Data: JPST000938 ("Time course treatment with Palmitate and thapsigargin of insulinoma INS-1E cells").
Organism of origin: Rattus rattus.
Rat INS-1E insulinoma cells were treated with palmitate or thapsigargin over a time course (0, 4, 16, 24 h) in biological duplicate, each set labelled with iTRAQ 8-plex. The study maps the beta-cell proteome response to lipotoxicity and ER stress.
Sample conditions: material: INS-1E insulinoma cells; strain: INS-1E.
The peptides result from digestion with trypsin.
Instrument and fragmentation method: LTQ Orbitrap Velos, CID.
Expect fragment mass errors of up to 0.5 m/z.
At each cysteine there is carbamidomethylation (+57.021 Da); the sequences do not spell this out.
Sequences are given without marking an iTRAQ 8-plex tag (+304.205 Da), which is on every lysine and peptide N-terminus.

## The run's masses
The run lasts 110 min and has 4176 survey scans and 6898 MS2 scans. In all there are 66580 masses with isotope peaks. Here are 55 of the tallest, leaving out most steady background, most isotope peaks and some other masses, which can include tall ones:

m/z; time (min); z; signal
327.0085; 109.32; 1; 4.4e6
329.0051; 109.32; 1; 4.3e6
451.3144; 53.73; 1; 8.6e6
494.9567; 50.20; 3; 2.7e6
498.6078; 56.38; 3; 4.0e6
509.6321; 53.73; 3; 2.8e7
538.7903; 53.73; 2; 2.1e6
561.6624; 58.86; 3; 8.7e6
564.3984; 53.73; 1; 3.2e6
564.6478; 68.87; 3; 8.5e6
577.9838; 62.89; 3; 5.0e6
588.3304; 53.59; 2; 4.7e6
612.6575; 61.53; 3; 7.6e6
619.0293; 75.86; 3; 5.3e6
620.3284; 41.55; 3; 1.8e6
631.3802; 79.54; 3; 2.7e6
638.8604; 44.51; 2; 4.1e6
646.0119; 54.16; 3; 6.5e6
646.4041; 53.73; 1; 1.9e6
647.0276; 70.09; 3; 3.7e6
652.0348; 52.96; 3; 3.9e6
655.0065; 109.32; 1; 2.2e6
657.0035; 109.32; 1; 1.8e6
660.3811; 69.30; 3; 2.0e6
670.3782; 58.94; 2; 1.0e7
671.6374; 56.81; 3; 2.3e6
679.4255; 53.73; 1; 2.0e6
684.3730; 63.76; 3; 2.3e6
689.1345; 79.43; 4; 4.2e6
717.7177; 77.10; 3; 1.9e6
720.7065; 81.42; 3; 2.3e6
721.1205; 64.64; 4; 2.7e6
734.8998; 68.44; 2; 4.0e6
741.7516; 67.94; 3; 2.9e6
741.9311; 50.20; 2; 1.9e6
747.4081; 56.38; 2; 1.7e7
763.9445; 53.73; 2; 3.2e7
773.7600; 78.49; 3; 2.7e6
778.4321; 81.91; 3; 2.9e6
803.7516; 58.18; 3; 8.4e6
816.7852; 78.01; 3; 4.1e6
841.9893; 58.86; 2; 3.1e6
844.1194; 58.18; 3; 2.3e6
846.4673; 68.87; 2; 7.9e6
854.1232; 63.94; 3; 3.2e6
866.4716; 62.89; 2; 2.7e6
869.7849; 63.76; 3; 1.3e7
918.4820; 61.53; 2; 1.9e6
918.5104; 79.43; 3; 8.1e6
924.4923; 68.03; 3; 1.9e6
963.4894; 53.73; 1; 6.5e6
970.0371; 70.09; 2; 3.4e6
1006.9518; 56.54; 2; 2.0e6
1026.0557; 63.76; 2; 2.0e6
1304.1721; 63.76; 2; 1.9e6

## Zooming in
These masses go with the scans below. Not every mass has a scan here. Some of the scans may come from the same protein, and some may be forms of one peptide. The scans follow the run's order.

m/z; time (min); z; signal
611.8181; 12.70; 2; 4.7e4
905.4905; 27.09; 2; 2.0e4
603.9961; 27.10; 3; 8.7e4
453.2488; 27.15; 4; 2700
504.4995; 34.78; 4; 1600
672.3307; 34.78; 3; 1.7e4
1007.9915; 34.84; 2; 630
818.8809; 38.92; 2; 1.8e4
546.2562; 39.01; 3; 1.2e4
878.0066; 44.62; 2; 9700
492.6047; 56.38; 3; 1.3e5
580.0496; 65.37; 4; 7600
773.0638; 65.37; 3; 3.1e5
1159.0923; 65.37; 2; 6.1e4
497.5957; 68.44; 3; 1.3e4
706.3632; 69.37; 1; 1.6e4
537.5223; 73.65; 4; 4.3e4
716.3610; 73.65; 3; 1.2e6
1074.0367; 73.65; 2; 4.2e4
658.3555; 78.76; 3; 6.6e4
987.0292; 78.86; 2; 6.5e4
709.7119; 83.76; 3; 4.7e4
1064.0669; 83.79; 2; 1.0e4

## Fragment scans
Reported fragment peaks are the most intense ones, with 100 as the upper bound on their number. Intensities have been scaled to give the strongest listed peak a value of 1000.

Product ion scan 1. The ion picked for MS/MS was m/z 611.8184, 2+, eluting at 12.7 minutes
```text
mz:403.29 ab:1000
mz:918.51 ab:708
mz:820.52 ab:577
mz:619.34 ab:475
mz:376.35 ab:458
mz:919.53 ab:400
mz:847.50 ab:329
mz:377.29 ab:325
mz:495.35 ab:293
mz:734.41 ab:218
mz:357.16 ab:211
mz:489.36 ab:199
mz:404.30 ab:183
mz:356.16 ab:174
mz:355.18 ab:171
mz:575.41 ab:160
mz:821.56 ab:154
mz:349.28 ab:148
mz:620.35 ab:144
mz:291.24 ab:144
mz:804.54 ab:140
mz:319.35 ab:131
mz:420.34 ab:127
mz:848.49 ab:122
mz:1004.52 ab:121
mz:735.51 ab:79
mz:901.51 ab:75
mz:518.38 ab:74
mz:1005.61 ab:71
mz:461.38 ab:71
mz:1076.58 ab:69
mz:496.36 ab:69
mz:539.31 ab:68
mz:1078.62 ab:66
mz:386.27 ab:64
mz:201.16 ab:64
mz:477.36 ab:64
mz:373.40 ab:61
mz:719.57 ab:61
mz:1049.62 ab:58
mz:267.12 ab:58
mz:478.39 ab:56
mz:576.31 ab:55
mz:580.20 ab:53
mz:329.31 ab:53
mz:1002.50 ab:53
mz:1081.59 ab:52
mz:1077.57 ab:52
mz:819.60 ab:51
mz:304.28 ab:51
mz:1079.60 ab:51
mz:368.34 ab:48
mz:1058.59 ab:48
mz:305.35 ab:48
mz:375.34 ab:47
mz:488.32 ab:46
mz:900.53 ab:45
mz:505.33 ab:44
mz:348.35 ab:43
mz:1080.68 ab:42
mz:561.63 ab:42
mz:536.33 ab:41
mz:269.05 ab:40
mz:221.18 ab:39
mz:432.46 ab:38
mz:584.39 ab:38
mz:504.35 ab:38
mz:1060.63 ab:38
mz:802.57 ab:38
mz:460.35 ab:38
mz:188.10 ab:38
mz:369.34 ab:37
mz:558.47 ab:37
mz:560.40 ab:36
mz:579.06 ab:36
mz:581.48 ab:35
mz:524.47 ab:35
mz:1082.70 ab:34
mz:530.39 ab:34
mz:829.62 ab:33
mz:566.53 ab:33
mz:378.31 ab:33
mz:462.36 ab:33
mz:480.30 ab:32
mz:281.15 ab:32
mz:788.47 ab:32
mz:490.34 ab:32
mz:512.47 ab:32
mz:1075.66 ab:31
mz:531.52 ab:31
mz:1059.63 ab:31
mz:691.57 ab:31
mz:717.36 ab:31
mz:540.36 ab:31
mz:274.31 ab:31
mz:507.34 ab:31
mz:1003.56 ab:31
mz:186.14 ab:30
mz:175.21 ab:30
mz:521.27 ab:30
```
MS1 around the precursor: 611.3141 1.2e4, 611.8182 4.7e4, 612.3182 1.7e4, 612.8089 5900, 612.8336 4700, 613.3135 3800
Interpretation: ALDTDGNGR (0.98)
Fragment annotation: 175.21: y1 | 348.35: a1 | 376.35: b1 | 386.27: y4-NH3 | 403.29: y4 | 404.30: y4 13C | 461.38: a2 | 489.36: b2 | 490.34: b2 13C | 518.38: y5 | 619.34: y6 | 620.35: y6 13C | 717.36: y7-NH3 | 734.41: y7 | 735.51: y7 13C | 802.57: b5-H2O | 820.52: b5 | 821.56: b5 13C | 847.50: y8 | 848.49: y8 13C

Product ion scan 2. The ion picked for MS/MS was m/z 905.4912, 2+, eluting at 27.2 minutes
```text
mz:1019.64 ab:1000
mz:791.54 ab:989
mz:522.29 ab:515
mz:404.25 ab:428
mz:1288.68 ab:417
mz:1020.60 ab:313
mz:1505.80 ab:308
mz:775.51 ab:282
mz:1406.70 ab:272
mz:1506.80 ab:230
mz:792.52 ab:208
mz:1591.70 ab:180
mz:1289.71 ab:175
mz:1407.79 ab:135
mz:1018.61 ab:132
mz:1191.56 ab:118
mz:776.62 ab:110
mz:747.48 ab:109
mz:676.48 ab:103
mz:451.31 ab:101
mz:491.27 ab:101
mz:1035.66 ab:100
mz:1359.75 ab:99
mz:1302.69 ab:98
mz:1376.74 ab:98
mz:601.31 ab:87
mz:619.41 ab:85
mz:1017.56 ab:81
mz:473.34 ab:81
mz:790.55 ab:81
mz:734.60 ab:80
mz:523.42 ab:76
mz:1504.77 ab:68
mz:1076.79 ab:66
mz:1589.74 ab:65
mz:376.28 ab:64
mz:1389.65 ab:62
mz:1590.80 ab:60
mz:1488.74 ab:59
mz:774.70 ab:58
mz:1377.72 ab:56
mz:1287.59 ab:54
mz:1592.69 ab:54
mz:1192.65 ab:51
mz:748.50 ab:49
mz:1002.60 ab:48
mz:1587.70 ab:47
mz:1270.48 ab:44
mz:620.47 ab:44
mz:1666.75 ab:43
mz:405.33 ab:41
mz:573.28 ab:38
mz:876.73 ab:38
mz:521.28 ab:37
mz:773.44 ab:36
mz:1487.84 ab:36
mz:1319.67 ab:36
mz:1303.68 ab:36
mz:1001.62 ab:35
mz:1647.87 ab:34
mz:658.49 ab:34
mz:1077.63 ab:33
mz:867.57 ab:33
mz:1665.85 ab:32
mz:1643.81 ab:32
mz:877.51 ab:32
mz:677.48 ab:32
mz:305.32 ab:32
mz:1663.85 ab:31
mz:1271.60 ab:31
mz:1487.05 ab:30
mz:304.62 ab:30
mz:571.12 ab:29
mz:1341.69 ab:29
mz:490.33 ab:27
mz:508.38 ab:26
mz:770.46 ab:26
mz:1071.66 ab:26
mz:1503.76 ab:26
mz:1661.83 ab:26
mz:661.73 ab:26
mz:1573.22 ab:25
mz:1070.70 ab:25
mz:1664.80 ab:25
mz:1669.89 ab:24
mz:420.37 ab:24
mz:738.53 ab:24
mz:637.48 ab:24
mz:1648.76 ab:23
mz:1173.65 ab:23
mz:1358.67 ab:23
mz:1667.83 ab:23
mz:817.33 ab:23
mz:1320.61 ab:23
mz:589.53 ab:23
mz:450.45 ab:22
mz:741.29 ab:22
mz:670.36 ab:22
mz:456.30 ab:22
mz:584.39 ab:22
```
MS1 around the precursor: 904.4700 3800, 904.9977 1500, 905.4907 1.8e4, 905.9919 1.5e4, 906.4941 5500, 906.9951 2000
Interpretation: VSQGVEDGPDAK (0.99)
Fragment annotation: 376.28: a1 | 404.25: b1 | 405.33: b1 13C | 451.31: y1 | 473.34: b2-H2O | 491.27: b2 | 522.29: y2 | 523.42: y2 13C | 601.31: b3-H2O | 619.41: b3 | 637.48: y3 | 658.49: b4-H2O | 676.48: b4 | 677.48: b4 13C | 734.60: y4 | 747.48: a5 | 773.44: y5-H2O | 775.51: b5 | 776.62: b5 13C | 791.54: y5 | 792.52: y5 13C | 1001.62: b7-H2O | 1002.60: b7-NH3 | 1017.56: y7-H2O | 1018.61: y7-NH3 | 1019.64: b7 | 1020.60: b7 13C | 1035.66: y7 | 1076.79: b8 | 1077.63: b8 13C | 1191.56: y9 | 1192.65: y9 13C | 1288.68: b10 | 1289.71: b10 13C | 1302.69: y10-NH3 | 1303.68: y10-NH3 13C | 1319.67: y10 | 1320.61: y10 13C | 1341.69: b11-H2O | 1359.75: b11 | 1389.65: y11-NH3 | 1406.70: y11 | 1407.79: y11 13C

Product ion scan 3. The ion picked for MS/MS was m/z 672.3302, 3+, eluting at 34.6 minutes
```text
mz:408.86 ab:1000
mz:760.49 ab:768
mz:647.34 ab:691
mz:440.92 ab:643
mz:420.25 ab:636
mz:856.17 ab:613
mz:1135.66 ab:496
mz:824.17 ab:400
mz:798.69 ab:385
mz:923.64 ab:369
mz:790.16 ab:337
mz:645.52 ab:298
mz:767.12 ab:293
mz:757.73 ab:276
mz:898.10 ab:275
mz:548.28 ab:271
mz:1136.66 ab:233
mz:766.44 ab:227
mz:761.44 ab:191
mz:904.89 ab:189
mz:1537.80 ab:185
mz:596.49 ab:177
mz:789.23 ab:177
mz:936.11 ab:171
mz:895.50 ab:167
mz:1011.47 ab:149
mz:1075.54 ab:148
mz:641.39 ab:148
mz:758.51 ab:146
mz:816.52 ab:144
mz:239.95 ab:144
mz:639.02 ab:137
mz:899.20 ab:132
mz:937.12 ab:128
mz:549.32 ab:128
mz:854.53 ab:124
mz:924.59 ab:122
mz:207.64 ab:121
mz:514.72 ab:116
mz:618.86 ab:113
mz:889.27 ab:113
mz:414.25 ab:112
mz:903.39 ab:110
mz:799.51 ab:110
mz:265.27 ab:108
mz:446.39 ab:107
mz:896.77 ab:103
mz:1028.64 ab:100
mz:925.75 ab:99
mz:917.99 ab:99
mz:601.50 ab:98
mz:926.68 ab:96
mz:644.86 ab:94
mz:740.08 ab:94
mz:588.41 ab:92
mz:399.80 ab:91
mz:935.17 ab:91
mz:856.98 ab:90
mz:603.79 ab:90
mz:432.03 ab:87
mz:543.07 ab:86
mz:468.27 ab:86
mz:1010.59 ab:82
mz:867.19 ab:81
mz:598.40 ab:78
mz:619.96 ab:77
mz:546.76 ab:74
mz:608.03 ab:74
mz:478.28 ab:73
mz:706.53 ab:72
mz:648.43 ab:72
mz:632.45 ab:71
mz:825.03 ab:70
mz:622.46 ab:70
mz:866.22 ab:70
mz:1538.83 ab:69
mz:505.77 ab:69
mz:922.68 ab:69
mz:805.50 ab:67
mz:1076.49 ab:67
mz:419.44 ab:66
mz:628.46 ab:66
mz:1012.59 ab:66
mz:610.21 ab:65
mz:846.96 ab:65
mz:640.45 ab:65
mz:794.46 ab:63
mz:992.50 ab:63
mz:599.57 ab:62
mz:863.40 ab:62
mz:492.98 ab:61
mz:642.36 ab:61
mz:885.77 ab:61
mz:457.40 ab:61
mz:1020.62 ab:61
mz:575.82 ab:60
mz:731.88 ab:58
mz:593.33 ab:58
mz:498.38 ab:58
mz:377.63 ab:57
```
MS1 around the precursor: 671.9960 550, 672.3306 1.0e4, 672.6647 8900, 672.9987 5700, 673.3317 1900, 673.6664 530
Interpretation: DQVIYPDSAEDM[Oxidation]RR (0.99)
Fragment annotation: 239.95: y3^2 | 420.25: b1 | 440.92: y7^2 | 478.28: y3 | 498.38: y8^2 | 546.76: y9^2 | 548.28: b2 | 549.32: b2 13C | 593.33: y4 | 628.46: y10^2 | 647.34: b9^2 or b3 | 760.49: b4 | 761.44: b4 13C | 798.69: y13^2 | 863.40: y7-NH3 | 923.64: b5 | 924.59: b5 13C | 1020.62: b6 | 1135.66: b7 | 1136.66: b7 13C | 1537.80: b11 | 1538.83: b11 13C

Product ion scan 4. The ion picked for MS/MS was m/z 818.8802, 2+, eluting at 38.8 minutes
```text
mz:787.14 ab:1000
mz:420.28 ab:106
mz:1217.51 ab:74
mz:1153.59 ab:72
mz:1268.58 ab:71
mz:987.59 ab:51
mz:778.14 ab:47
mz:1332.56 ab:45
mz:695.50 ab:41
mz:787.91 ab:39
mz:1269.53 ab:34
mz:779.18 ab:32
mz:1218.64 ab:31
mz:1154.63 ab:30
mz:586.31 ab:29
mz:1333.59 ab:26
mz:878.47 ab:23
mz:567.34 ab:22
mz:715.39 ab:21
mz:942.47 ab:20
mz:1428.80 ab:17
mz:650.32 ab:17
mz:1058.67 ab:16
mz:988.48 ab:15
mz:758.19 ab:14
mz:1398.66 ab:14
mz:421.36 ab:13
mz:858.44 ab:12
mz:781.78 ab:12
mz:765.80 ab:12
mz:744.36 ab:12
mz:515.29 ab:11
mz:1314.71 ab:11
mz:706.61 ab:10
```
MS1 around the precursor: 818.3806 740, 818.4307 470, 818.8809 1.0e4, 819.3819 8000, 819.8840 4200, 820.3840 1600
Interpretation: DFQYEAM[Oxidation]QER (0.99)
Fragment annotation: 420.28: b1 | 421.36: b1 13C | 567.34: b2 | 695.50: b3 | 858.44: b4 | 987.59: b5 | 988.48: b5 13C | 1217.51: y9 | 1218.64: y9 13C | 1333.59: b8

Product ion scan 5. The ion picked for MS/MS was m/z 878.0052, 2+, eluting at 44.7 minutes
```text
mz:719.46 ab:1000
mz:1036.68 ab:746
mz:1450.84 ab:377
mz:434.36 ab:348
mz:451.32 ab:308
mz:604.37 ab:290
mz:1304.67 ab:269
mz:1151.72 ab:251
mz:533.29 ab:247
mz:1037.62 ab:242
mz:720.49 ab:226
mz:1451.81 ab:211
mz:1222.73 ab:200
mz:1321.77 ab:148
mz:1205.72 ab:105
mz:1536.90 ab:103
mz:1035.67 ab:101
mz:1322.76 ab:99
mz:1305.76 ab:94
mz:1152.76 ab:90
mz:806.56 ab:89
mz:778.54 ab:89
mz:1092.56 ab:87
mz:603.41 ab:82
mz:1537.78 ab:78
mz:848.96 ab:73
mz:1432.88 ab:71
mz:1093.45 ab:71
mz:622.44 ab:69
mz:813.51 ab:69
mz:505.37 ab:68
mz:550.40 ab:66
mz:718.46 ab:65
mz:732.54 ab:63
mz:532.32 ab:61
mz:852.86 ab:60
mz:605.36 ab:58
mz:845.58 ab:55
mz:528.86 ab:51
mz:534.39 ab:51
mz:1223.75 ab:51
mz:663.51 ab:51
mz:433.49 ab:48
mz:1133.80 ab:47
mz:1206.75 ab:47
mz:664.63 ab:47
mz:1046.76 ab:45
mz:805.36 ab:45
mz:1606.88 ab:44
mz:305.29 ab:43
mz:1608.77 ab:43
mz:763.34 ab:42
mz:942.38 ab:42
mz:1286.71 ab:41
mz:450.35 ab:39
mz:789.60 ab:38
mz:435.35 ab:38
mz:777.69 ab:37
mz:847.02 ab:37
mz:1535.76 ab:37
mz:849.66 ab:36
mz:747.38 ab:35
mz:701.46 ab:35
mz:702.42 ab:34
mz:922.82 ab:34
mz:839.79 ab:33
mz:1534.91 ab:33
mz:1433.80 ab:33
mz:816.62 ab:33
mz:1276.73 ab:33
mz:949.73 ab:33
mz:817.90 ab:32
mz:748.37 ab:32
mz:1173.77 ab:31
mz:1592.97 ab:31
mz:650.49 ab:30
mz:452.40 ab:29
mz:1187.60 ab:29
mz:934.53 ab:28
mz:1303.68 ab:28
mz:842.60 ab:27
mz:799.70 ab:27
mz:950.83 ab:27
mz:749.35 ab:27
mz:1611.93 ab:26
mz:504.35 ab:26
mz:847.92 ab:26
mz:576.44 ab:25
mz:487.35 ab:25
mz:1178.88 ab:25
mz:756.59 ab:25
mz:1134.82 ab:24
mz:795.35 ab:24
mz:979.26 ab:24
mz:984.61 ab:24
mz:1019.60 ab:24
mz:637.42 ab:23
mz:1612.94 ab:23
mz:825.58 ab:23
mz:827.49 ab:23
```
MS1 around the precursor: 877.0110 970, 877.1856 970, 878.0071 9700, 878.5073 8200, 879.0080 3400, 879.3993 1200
Interpretation: EVAN[Deamidated]STANLVK (0.60); else EVANSTAN[Deamidated]LVK (0.35)
The doubt is over which residue is modified.
Fragment annotation under the best match: 434.36: b1 | 435.35: b1 13C | 451.32: y1 | 452.40: y1 13C | 505.37: a2 | 533.29: b2 | 534.39: b2 13C | 550.40: y2 | 604.37: b3 | 605.36: b3 13C | 663.51: y3 | 701.46: b4-H2O | 719.46: b4 | 720.49: b4 13C | 778.54: a5 | 806.56: b5 | 1019.60: y7-NH3 | 1036.68: y7 | 1037.62: y7 13C | 1092.56: b8 | 1093.45: b8 13C | 1151.72: y8 | 1152.76: y8 13C | 1187.60: b9-H2O | 1205.72: b9 or y9-NH3 | 1222.73: y9 | 1223.75: y9 13C | 1276.73: a10 | 1286.71: b10-H2O | 1304.67: b10 | 1305.76: b10 13C | 1321.77: y10 | 1322.76: y10 13C

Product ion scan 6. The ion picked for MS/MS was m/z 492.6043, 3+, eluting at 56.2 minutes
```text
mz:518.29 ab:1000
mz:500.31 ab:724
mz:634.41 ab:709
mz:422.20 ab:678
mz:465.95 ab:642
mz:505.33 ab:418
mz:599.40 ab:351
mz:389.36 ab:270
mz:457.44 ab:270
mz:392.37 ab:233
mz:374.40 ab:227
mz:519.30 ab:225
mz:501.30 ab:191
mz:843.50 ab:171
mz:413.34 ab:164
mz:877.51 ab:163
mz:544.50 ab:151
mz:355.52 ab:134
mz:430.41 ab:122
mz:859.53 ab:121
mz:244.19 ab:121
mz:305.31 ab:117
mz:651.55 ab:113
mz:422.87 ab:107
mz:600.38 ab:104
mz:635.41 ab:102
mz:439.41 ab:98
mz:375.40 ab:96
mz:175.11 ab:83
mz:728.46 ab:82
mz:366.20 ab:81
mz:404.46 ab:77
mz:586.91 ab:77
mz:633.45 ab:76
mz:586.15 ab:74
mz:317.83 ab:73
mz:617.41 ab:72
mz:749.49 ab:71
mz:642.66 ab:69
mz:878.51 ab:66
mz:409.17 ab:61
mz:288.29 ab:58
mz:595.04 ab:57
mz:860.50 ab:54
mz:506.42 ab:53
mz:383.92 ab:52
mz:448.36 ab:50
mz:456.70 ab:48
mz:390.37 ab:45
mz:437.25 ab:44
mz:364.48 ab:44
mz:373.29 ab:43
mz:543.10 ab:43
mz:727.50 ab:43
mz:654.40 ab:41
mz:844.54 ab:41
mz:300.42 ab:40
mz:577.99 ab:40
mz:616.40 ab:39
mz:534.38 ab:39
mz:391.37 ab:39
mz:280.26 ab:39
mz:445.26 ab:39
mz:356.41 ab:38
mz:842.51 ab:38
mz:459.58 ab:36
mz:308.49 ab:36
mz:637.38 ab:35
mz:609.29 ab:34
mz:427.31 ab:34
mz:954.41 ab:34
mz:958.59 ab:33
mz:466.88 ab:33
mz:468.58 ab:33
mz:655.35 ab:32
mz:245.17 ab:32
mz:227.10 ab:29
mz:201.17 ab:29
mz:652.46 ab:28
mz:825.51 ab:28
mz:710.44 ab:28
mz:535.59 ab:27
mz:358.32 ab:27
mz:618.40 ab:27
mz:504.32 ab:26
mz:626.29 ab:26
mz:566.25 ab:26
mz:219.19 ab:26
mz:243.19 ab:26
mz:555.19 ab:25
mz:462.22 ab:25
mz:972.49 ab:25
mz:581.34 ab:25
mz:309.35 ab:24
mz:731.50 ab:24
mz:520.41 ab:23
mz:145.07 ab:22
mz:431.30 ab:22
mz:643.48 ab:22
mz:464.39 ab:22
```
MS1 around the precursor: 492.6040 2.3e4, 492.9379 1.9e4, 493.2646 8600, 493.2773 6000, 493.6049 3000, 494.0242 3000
Interpretation: no reliable match

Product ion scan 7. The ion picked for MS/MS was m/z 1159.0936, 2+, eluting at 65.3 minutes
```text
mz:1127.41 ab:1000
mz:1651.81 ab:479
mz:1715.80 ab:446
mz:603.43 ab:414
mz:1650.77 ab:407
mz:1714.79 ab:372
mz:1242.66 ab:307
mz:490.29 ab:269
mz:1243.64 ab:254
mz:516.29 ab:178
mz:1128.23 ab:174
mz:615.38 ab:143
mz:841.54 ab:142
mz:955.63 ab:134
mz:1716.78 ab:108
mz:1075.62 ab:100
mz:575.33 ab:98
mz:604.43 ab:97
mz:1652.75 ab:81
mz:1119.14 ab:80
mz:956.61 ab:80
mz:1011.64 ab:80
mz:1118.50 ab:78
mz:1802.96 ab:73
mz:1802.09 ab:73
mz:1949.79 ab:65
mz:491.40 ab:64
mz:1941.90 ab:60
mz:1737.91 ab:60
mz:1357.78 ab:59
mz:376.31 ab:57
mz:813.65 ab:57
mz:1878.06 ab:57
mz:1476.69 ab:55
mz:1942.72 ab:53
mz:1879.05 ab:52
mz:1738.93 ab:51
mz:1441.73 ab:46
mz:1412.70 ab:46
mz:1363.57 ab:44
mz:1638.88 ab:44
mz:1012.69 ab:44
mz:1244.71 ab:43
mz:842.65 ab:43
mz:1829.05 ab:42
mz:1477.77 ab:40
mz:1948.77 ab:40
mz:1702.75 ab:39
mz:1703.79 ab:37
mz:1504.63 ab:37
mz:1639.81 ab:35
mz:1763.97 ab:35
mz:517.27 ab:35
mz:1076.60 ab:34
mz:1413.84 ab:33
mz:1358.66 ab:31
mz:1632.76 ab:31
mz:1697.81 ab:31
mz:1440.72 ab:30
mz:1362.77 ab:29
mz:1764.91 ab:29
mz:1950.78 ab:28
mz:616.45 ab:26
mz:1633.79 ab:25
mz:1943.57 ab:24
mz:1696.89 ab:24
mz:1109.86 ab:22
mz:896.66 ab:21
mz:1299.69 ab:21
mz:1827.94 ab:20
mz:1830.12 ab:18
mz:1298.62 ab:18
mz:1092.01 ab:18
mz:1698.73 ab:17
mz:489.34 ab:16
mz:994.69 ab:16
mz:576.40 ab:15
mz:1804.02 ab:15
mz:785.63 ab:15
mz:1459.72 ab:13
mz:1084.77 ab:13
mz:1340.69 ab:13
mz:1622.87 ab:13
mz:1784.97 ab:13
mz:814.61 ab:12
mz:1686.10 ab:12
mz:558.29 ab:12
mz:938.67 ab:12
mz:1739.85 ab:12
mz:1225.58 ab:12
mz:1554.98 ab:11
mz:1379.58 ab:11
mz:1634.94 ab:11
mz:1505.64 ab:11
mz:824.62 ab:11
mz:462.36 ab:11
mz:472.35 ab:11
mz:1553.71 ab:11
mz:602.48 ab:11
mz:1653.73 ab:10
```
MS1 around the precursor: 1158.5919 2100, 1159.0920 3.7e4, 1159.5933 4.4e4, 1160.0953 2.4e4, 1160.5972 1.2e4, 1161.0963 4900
Interpretation: ANIPIM[Oxidation]DTGENPEVPFPR (0.99)
Fragment annotation: 376.31: b1 | 462.36: a2 | 472.35: b2-H2O | 490.29: b2 | 491.40: b2 13C | 516.29: y4 | 517.27: y4 13C | 575.33: a3 | 603.43: b3 | 604.43: b3 13C | 615.38: y5 | 616.45: y5 13C | 813.65: b5 | 814.61: b5 13C | 841.54: y7 | 842.65: y7 13C | 955.63: y8 | 956.61: y8 13C | 1075.62: b7 | 1076.60: b7 13C | 1242.66: y11 | 1243.64: y11 13C | 1357.78: y12 | 1358.66: y12 13C | 1362.77: b10 | 1476.69: b11 | 1477.77: b11 13C | 1504.63: y13 | 1505.64: y13 13C | 1696.89: y15-H2O | 1697.81: y15-NH3 | 1698.73: y15-NH3 13C | 1702.75: b13 | 1703.79: b13 13C | 1714.79: y15 | 1715.80: y15 13C | 1941.90: y17 | 1942.72: y17 13C

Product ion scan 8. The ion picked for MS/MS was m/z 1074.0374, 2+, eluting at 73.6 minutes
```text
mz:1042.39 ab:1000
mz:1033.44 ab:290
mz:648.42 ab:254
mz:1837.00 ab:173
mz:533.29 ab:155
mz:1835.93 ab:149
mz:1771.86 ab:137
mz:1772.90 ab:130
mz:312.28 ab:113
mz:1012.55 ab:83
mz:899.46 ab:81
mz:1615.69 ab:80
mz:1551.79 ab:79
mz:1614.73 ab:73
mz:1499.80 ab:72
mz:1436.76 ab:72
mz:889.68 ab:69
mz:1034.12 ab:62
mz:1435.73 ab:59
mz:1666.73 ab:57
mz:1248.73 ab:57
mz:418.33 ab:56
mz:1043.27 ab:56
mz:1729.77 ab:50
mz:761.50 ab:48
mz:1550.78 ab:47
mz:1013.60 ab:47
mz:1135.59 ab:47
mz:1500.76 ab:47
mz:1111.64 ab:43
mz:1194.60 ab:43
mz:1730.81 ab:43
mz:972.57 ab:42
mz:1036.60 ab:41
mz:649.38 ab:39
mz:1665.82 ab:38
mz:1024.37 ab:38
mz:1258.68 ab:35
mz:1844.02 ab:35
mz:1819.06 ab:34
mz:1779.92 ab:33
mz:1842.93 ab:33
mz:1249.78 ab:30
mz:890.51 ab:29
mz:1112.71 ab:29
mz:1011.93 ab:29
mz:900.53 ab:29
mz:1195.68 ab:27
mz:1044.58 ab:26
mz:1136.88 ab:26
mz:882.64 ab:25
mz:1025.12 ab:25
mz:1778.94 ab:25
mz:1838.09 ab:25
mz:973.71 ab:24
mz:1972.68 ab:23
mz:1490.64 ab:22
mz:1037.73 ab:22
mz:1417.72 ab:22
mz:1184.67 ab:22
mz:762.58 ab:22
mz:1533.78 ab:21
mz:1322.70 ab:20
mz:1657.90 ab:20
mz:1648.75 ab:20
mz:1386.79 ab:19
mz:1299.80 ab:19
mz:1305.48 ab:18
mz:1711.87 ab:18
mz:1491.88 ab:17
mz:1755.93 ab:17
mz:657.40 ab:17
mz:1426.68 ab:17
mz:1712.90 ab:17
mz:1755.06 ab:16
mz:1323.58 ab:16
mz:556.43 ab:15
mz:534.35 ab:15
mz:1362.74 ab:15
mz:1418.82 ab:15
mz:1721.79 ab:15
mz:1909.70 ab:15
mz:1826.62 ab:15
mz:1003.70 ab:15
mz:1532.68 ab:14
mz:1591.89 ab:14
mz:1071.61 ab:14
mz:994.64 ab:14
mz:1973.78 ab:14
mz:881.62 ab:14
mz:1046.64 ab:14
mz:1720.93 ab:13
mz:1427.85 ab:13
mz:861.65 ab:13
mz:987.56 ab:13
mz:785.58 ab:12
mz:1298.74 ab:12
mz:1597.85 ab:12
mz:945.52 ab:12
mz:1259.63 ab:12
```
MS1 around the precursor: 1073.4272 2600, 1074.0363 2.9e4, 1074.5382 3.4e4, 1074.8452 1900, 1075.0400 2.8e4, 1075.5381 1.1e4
Interpretation: IDDLQM[Oxidation]VLNQTEDHR (0.99)
Fragment annotation: 312.28: y2 | 418.33: b1 | 533.29: b2 | 534.35: b2 13C | 648.42: b3 | 649.38: b3 13C | 761.50: b4 | 762.58: b4 13C | 889.68: b5 | 890.51: b5 13C | 899.46: y7 | 900.53: y7 13C | 1012.55: y8 | 1013.60: y8 13C | 1036.60: b6 | 1037.73: b6 13C | 1111.64: y9 | 1112.71: y9 13C | 1135.59: b7 | 1248.73: b8 | 1249.78: b8 13C | 1258.68: y10 | 1259.63: y10 13C | 1362.74: b9 | 1499.80: y12 | 1500.76: y12 13C | 1591.89: b11 | 1614.73: y13 | 1615.69: y13 13C | 1720.93: b12 | 1721.79: b12 13C | 1729.77: y14 | 1730.81: y14 13C | 1819.06: b13-NH3 | 1835.93: b13 | 1837.00: b13 13C

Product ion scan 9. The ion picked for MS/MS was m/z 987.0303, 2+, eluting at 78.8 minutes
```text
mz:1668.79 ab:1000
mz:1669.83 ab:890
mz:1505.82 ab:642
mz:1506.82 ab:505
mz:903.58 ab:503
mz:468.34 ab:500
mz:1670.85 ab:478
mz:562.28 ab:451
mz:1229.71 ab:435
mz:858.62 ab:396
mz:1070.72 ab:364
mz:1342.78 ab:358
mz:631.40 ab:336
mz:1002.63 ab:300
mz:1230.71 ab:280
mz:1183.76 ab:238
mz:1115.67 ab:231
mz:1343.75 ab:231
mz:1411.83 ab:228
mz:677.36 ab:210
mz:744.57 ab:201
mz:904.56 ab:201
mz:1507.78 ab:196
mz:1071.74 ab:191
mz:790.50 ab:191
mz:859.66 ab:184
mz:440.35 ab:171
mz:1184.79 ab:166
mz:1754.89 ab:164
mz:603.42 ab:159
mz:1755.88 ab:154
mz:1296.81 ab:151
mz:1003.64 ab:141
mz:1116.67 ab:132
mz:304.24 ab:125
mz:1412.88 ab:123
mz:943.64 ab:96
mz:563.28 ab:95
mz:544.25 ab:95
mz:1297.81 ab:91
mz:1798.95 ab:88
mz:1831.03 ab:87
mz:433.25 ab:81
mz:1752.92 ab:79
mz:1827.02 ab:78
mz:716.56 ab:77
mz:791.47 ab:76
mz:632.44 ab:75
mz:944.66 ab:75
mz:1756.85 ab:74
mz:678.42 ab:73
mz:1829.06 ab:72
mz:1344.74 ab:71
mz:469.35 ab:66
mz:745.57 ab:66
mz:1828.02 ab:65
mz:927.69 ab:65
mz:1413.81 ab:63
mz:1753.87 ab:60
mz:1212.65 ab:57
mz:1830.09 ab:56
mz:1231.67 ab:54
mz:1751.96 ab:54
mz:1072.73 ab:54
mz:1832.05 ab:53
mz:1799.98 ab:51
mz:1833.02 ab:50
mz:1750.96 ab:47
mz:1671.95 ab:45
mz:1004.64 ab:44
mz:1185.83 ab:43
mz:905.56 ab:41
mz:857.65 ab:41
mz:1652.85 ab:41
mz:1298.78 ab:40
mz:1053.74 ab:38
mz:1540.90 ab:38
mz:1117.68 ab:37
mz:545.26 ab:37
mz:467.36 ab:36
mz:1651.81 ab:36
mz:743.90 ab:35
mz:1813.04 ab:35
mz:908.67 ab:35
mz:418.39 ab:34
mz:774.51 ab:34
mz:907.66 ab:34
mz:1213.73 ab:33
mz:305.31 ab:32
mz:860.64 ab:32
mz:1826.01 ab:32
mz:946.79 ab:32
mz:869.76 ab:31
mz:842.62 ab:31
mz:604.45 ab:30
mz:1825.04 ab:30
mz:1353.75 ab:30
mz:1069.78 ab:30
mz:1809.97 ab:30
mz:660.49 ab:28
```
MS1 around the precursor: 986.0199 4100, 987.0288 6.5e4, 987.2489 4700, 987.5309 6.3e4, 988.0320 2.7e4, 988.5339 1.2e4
Interpretation: YYLNLVLIDEEER (0.99)
Fragment annotation: 304.24: y2 | 433.25: y3 | 440.35: a1 | 468.34: b1 | 469.35: b1 13C | 544.25: y4-H2O | 562.28: y4 | 563.28: y4 13C | 603.42: a2 | 631.40: b2 | 632.44: b2 13C | 677.36: y5 | 678.42: y5 13C | 716.56: a3 | 744.57: b3 | 745.57: b3 13C | 790.50: y6 | 791.47: y6 13C | 858.62: b4 | 859.66: b4 13C | 903.58: y7 | 904.56: y7 13C | 943.64: a5 | 1002.63: y8 | 1003.64: y8 13C | 1053.74: b6-NH3 | 1070.72: b6 | 1071.74: b6 13C | 1115.67: y9 | 1116.67: y9 13C | 1183.76: b7 | 1184.79: b7 13C | 1212.65: y10-NH3 | 1213.73: y10-NH3 13C | 1229.71: y10 | 1230.71: y10 13C | 1296.81: b8 | 1297.81: b8 13C | 1342.78: y11 | 1343.75: y11 13C | 1411.83: b9 | 1412.88: b9 13C | 1505.82: y12 | 1506.82: y12 13C | 1540.90: b10 | 1652.85: b11-NH3 | 1798.95: b12 | 1799.98: b12 13C

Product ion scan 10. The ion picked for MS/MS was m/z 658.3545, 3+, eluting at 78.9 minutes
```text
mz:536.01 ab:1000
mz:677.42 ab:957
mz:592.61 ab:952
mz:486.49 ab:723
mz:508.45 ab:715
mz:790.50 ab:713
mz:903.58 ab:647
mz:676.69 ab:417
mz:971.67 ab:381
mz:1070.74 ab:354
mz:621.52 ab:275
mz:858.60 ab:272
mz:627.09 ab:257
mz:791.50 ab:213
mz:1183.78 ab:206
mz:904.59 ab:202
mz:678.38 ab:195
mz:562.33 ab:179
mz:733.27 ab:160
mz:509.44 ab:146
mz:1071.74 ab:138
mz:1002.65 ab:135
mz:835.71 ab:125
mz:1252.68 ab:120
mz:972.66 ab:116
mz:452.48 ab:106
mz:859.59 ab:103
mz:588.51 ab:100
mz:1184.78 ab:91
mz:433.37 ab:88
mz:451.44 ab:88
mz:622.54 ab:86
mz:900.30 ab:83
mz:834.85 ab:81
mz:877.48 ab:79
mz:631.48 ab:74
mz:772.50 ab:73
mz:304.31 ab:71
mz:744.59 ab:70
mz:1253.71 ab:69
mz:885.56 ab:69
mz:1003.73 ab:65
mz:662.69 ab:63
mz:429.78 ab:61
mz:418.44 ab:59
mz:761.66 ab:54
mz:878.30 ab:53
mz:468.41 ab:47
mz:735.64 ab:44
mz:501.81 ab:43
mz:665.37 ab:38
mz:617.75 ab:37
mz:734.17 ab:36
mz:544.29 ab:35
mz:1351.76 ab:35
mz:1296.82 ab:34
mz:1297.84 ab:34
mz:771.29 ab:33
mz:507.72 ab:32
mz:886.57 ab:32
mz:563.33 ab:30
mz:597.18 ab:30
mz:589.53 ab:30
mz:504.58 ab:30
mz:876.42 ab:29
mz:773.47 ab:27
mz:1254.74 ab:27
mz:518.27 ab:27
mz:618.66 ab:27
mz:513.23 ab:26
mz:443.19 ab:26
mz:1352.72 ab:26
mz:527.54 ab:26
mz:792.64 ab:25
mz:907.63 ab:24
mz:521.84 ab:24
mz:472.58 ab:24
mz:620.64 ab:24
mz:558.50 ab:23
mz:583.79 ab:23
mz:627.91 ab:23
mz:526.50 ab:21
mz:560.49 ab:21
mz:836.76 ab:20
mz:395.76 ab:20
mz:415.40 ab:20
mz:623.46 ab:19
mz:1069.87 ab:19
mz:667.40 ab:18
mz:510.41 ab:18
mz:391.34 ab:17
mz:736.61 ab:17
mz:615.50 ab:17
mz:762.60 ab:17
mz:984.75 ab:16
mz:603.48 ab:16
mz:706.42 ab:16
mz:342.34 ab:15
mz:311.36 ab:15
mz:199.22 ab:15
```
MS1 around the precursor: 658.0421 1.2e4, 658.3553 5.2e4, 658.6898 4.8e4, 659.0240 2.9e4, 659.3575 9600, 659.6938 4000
The same neutral mass as scan 9, at another charge and at about the same time. The peaks in common include that scan's b8, y2, y3, y4, y5, y6, y7 and y8.
Interpretation: YYLNLVLIDEEER (0.99)
Fragment annotation: 304.31: y2 | 395.76: y6^2 | 415.40: y3-H2O | 433.37: y3 | 452.48: y7^2 | 468.41: b1 | 486.49: b5^2 | 501.81: y8^2 | 536.01: b6^2 | 558.50: y9^2 | 562.33: y4 | 563.33: y4 13C | 592.61: b7^2 | 631.48: b2 | 677.42: y5 | 678.38: y5 13C | 744.59: b3 | 772.50: y6-H2O | 790.50: y6 | 791.50: y6 13C | 835.71: b11^2 | 858.60: b4 | 859.59: b4 13C | 885.56: y7-H2O | 900.30: b12^2 | 903.58: y7 | 904.59: y7 13C | 971.67: b5 | 972.66: b5 13C | 1002.65: y8 | 1003.73: y8 13C | 1070.74: b6 | 1071.74: b6 13C | 1183.78: b7 | 1184.78: b7 13C | 1296.82: b8 | 1297.84: b8 13C

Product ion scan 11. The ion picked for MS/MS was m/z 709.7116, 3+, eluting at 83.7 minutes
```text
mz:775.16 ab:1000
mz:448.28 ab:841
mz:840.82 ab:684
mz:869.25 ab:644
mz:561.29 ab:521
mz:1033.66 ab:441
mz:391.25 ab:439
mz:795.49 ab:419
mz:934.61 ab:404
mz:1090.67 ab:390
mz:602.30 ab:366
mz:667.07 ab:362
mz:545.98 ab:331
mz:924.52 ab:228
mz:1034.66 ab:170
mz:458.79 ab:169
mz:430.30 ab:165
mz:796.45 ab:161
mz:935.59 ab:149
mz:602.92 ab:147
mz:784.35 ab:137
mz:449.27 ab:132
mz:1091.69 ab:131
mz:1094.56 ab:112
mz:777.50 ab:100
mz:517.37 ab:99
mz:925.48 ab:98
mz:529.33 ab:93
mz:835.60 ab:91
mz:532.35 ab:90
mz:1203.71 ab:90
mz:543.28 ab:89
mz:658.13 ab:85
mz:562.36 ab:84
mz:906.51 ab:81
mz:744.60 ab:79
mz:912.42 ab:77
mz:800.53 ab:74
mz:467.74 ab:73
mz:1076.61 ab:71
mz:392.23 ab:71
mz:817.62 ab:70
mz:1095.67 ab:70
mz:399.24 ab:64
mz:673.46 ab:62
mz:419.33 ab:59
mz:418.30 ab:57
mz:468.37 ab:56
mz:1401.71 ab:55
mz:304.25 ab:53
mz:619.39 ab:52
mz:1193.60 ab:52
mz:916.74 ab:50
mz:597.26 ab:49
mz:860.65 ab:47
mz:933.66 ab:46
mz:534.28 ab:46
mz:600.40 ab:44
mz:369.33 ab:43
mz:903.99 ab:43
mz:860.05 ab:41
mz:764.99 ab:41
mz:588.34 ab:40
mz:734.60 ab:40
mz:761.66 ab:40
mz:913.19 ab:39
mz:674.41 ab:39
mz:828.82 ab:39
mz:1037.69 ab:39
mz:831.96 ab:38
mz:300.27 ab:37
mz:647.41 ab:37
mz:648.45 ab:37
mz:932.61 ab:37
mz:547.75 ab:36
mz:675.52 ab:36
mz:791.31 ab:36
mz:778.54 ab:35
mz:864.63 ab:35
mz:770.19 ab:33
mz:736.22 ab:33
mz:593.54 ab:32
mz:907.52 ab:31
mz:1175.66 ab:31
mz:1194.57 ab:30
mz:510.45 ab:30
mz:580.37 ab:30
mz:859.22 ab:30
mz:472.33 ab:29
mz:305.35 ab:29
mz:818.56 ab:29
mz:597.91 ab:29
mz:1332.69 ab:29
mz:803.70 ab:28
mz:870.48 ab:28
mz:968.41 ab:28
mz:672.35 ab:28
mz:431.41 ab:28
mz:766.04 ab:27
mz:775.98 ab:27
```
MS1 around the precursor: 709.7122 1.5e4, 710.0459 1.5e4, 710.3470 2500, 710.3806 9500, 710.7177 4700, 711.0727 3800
Interpretation: NLSDTVVGLESFIGSER (0.99)
Fragment annotation: 304.25: y2 | 391.25: y3 | 392.23: y3 13C | 419.33: b1 | 430.30: y4-H2O | 431.41: y4-H2O 13C | 448.28: y4 | 449.27: y4 13C | 517.37: b7^2 | 532.35: b2 | 543.28: y5-H2O | 545.98: b8^2 | 561.29: y5 | 562.36: y5 13C | 602.30: b9^2 | 619.39: b3 | 658.13: b10-H2O^2 | 667.07: b10^2 | 734.60: b4 | 775.16: b12-H2O^2 | 777.50: y7-H2O | 778.54: y7-H2O 13C | 784.35: b12^2 | 795.49: y7 | 796.45: y7 13C | 835.60: b5 | 840.82: b13^2 | 869.25: b14^2 | 906.51: y8-H2O or a6 | 924.52: y8 | 925.48: y8 13C | 934.61: b6 | 935.59: b6 13C | 1033.66: b7 | 1034.66: b7 13C | 1037.69: y9 | 1076.61: y10-H2O | 1090.67: b8 | 1091.69: b8 13C | 1094.56: y10 | 1095.67: y10 13C | 1193.60: y11 | 1194.57: y11 13C | 1203.71: b9

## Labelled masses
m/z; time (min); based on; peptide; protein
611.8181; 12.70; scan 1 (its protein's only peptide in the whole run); ALDTDGNGR; Fstl4 (rests on one peptide)
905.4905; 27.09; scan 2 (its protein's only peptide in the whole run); VSQGVEDGPDAK; Sae1 (rests on one peptide)
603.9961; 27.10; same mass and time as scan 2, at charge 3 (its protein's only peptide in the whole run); VSQGVEDGPDAK; Sae1 (rests on one peptide)
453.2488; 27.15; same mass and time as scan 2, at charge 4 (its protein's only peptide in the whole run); VSQGVEDGPDAK; Sae1 (rests on one peptide)
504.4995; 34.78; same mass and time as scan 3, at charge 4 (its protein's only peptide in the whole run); DQVIYPDSAEDM[Oxidation]RR; Abcd1 (rests on one peptide)
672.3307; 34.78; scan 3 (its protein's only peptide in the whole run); DQVIYPDSAEDM[Oxidation]RR; Abcd1 (rests on one peptide)
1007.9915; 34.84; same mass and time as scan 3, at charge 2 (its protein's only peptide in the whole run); DQVIYPDSAEDM[Oxidation]RR; Abcd1 (rests on one peptide)
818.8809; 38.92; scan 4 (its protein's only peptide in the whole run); DFQYEAM[Oxidation]QER; Tfip11 (rests on one peptide)
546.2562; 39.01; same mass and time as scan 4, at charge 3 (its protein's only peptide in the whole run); DFQYEAM[Oxidation]QER; Tfip11 (rests on one peptide)
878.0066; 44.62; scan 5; EVAN[Deamidated]STANLVK (site uncertain); Tln1
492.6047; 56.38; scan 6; unlabelled; -
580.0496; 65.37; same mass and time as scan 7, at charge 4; ANIPIM[Oxidation]DTGENPEVPFPR; Atp6v0a1
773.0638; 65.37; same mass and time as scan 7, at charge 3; ANIPIM[Oxidation]DTGENPEVPFPR; Atp6v0a1
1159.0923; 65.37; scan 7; ANIPIM[Oxidation]DTGENPEVPFPR; Atp6v0a1
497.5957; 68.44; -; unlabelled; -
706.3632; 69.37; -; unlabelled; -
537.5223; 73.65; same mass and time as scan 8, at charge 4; IDDLQM[Oxidation]VLNQTEDHR; Atp6v0a1
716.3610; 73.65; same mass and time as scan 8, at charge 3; IDDLQM[Oxidation]VLNQTEDHR; Atp6v0a1
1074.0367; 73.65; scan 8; IDDLQM[Oxidation]VLNQTEDHR; Atp6v0a1
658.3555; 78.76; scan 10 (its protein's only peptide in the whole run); YYLNLVLIDEEER; Vps26b (rests on one peptide)
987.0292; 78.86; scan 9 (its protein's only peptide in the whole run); YYLNLVLIDEEER; Vps26b (rests on one peptide)
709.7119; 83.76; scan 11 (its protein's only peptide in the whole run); NLSDTVVGLESFIGSER; Elp4 (rests on one peptide)
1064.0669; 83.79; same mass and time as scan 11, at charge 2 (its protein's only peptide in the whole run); NLSDTVVGLESFIGSER; Elp4 (rests on one peptide)

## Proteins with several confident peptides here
- Scans 7 and 8: 2 peptides of V-type proton ATPase 116 kDa subunit a 1 (Atp6v0a1, P25286, Rattus norvegicus). These scans cover residues 75-92 and 265-279 of its 838 residues.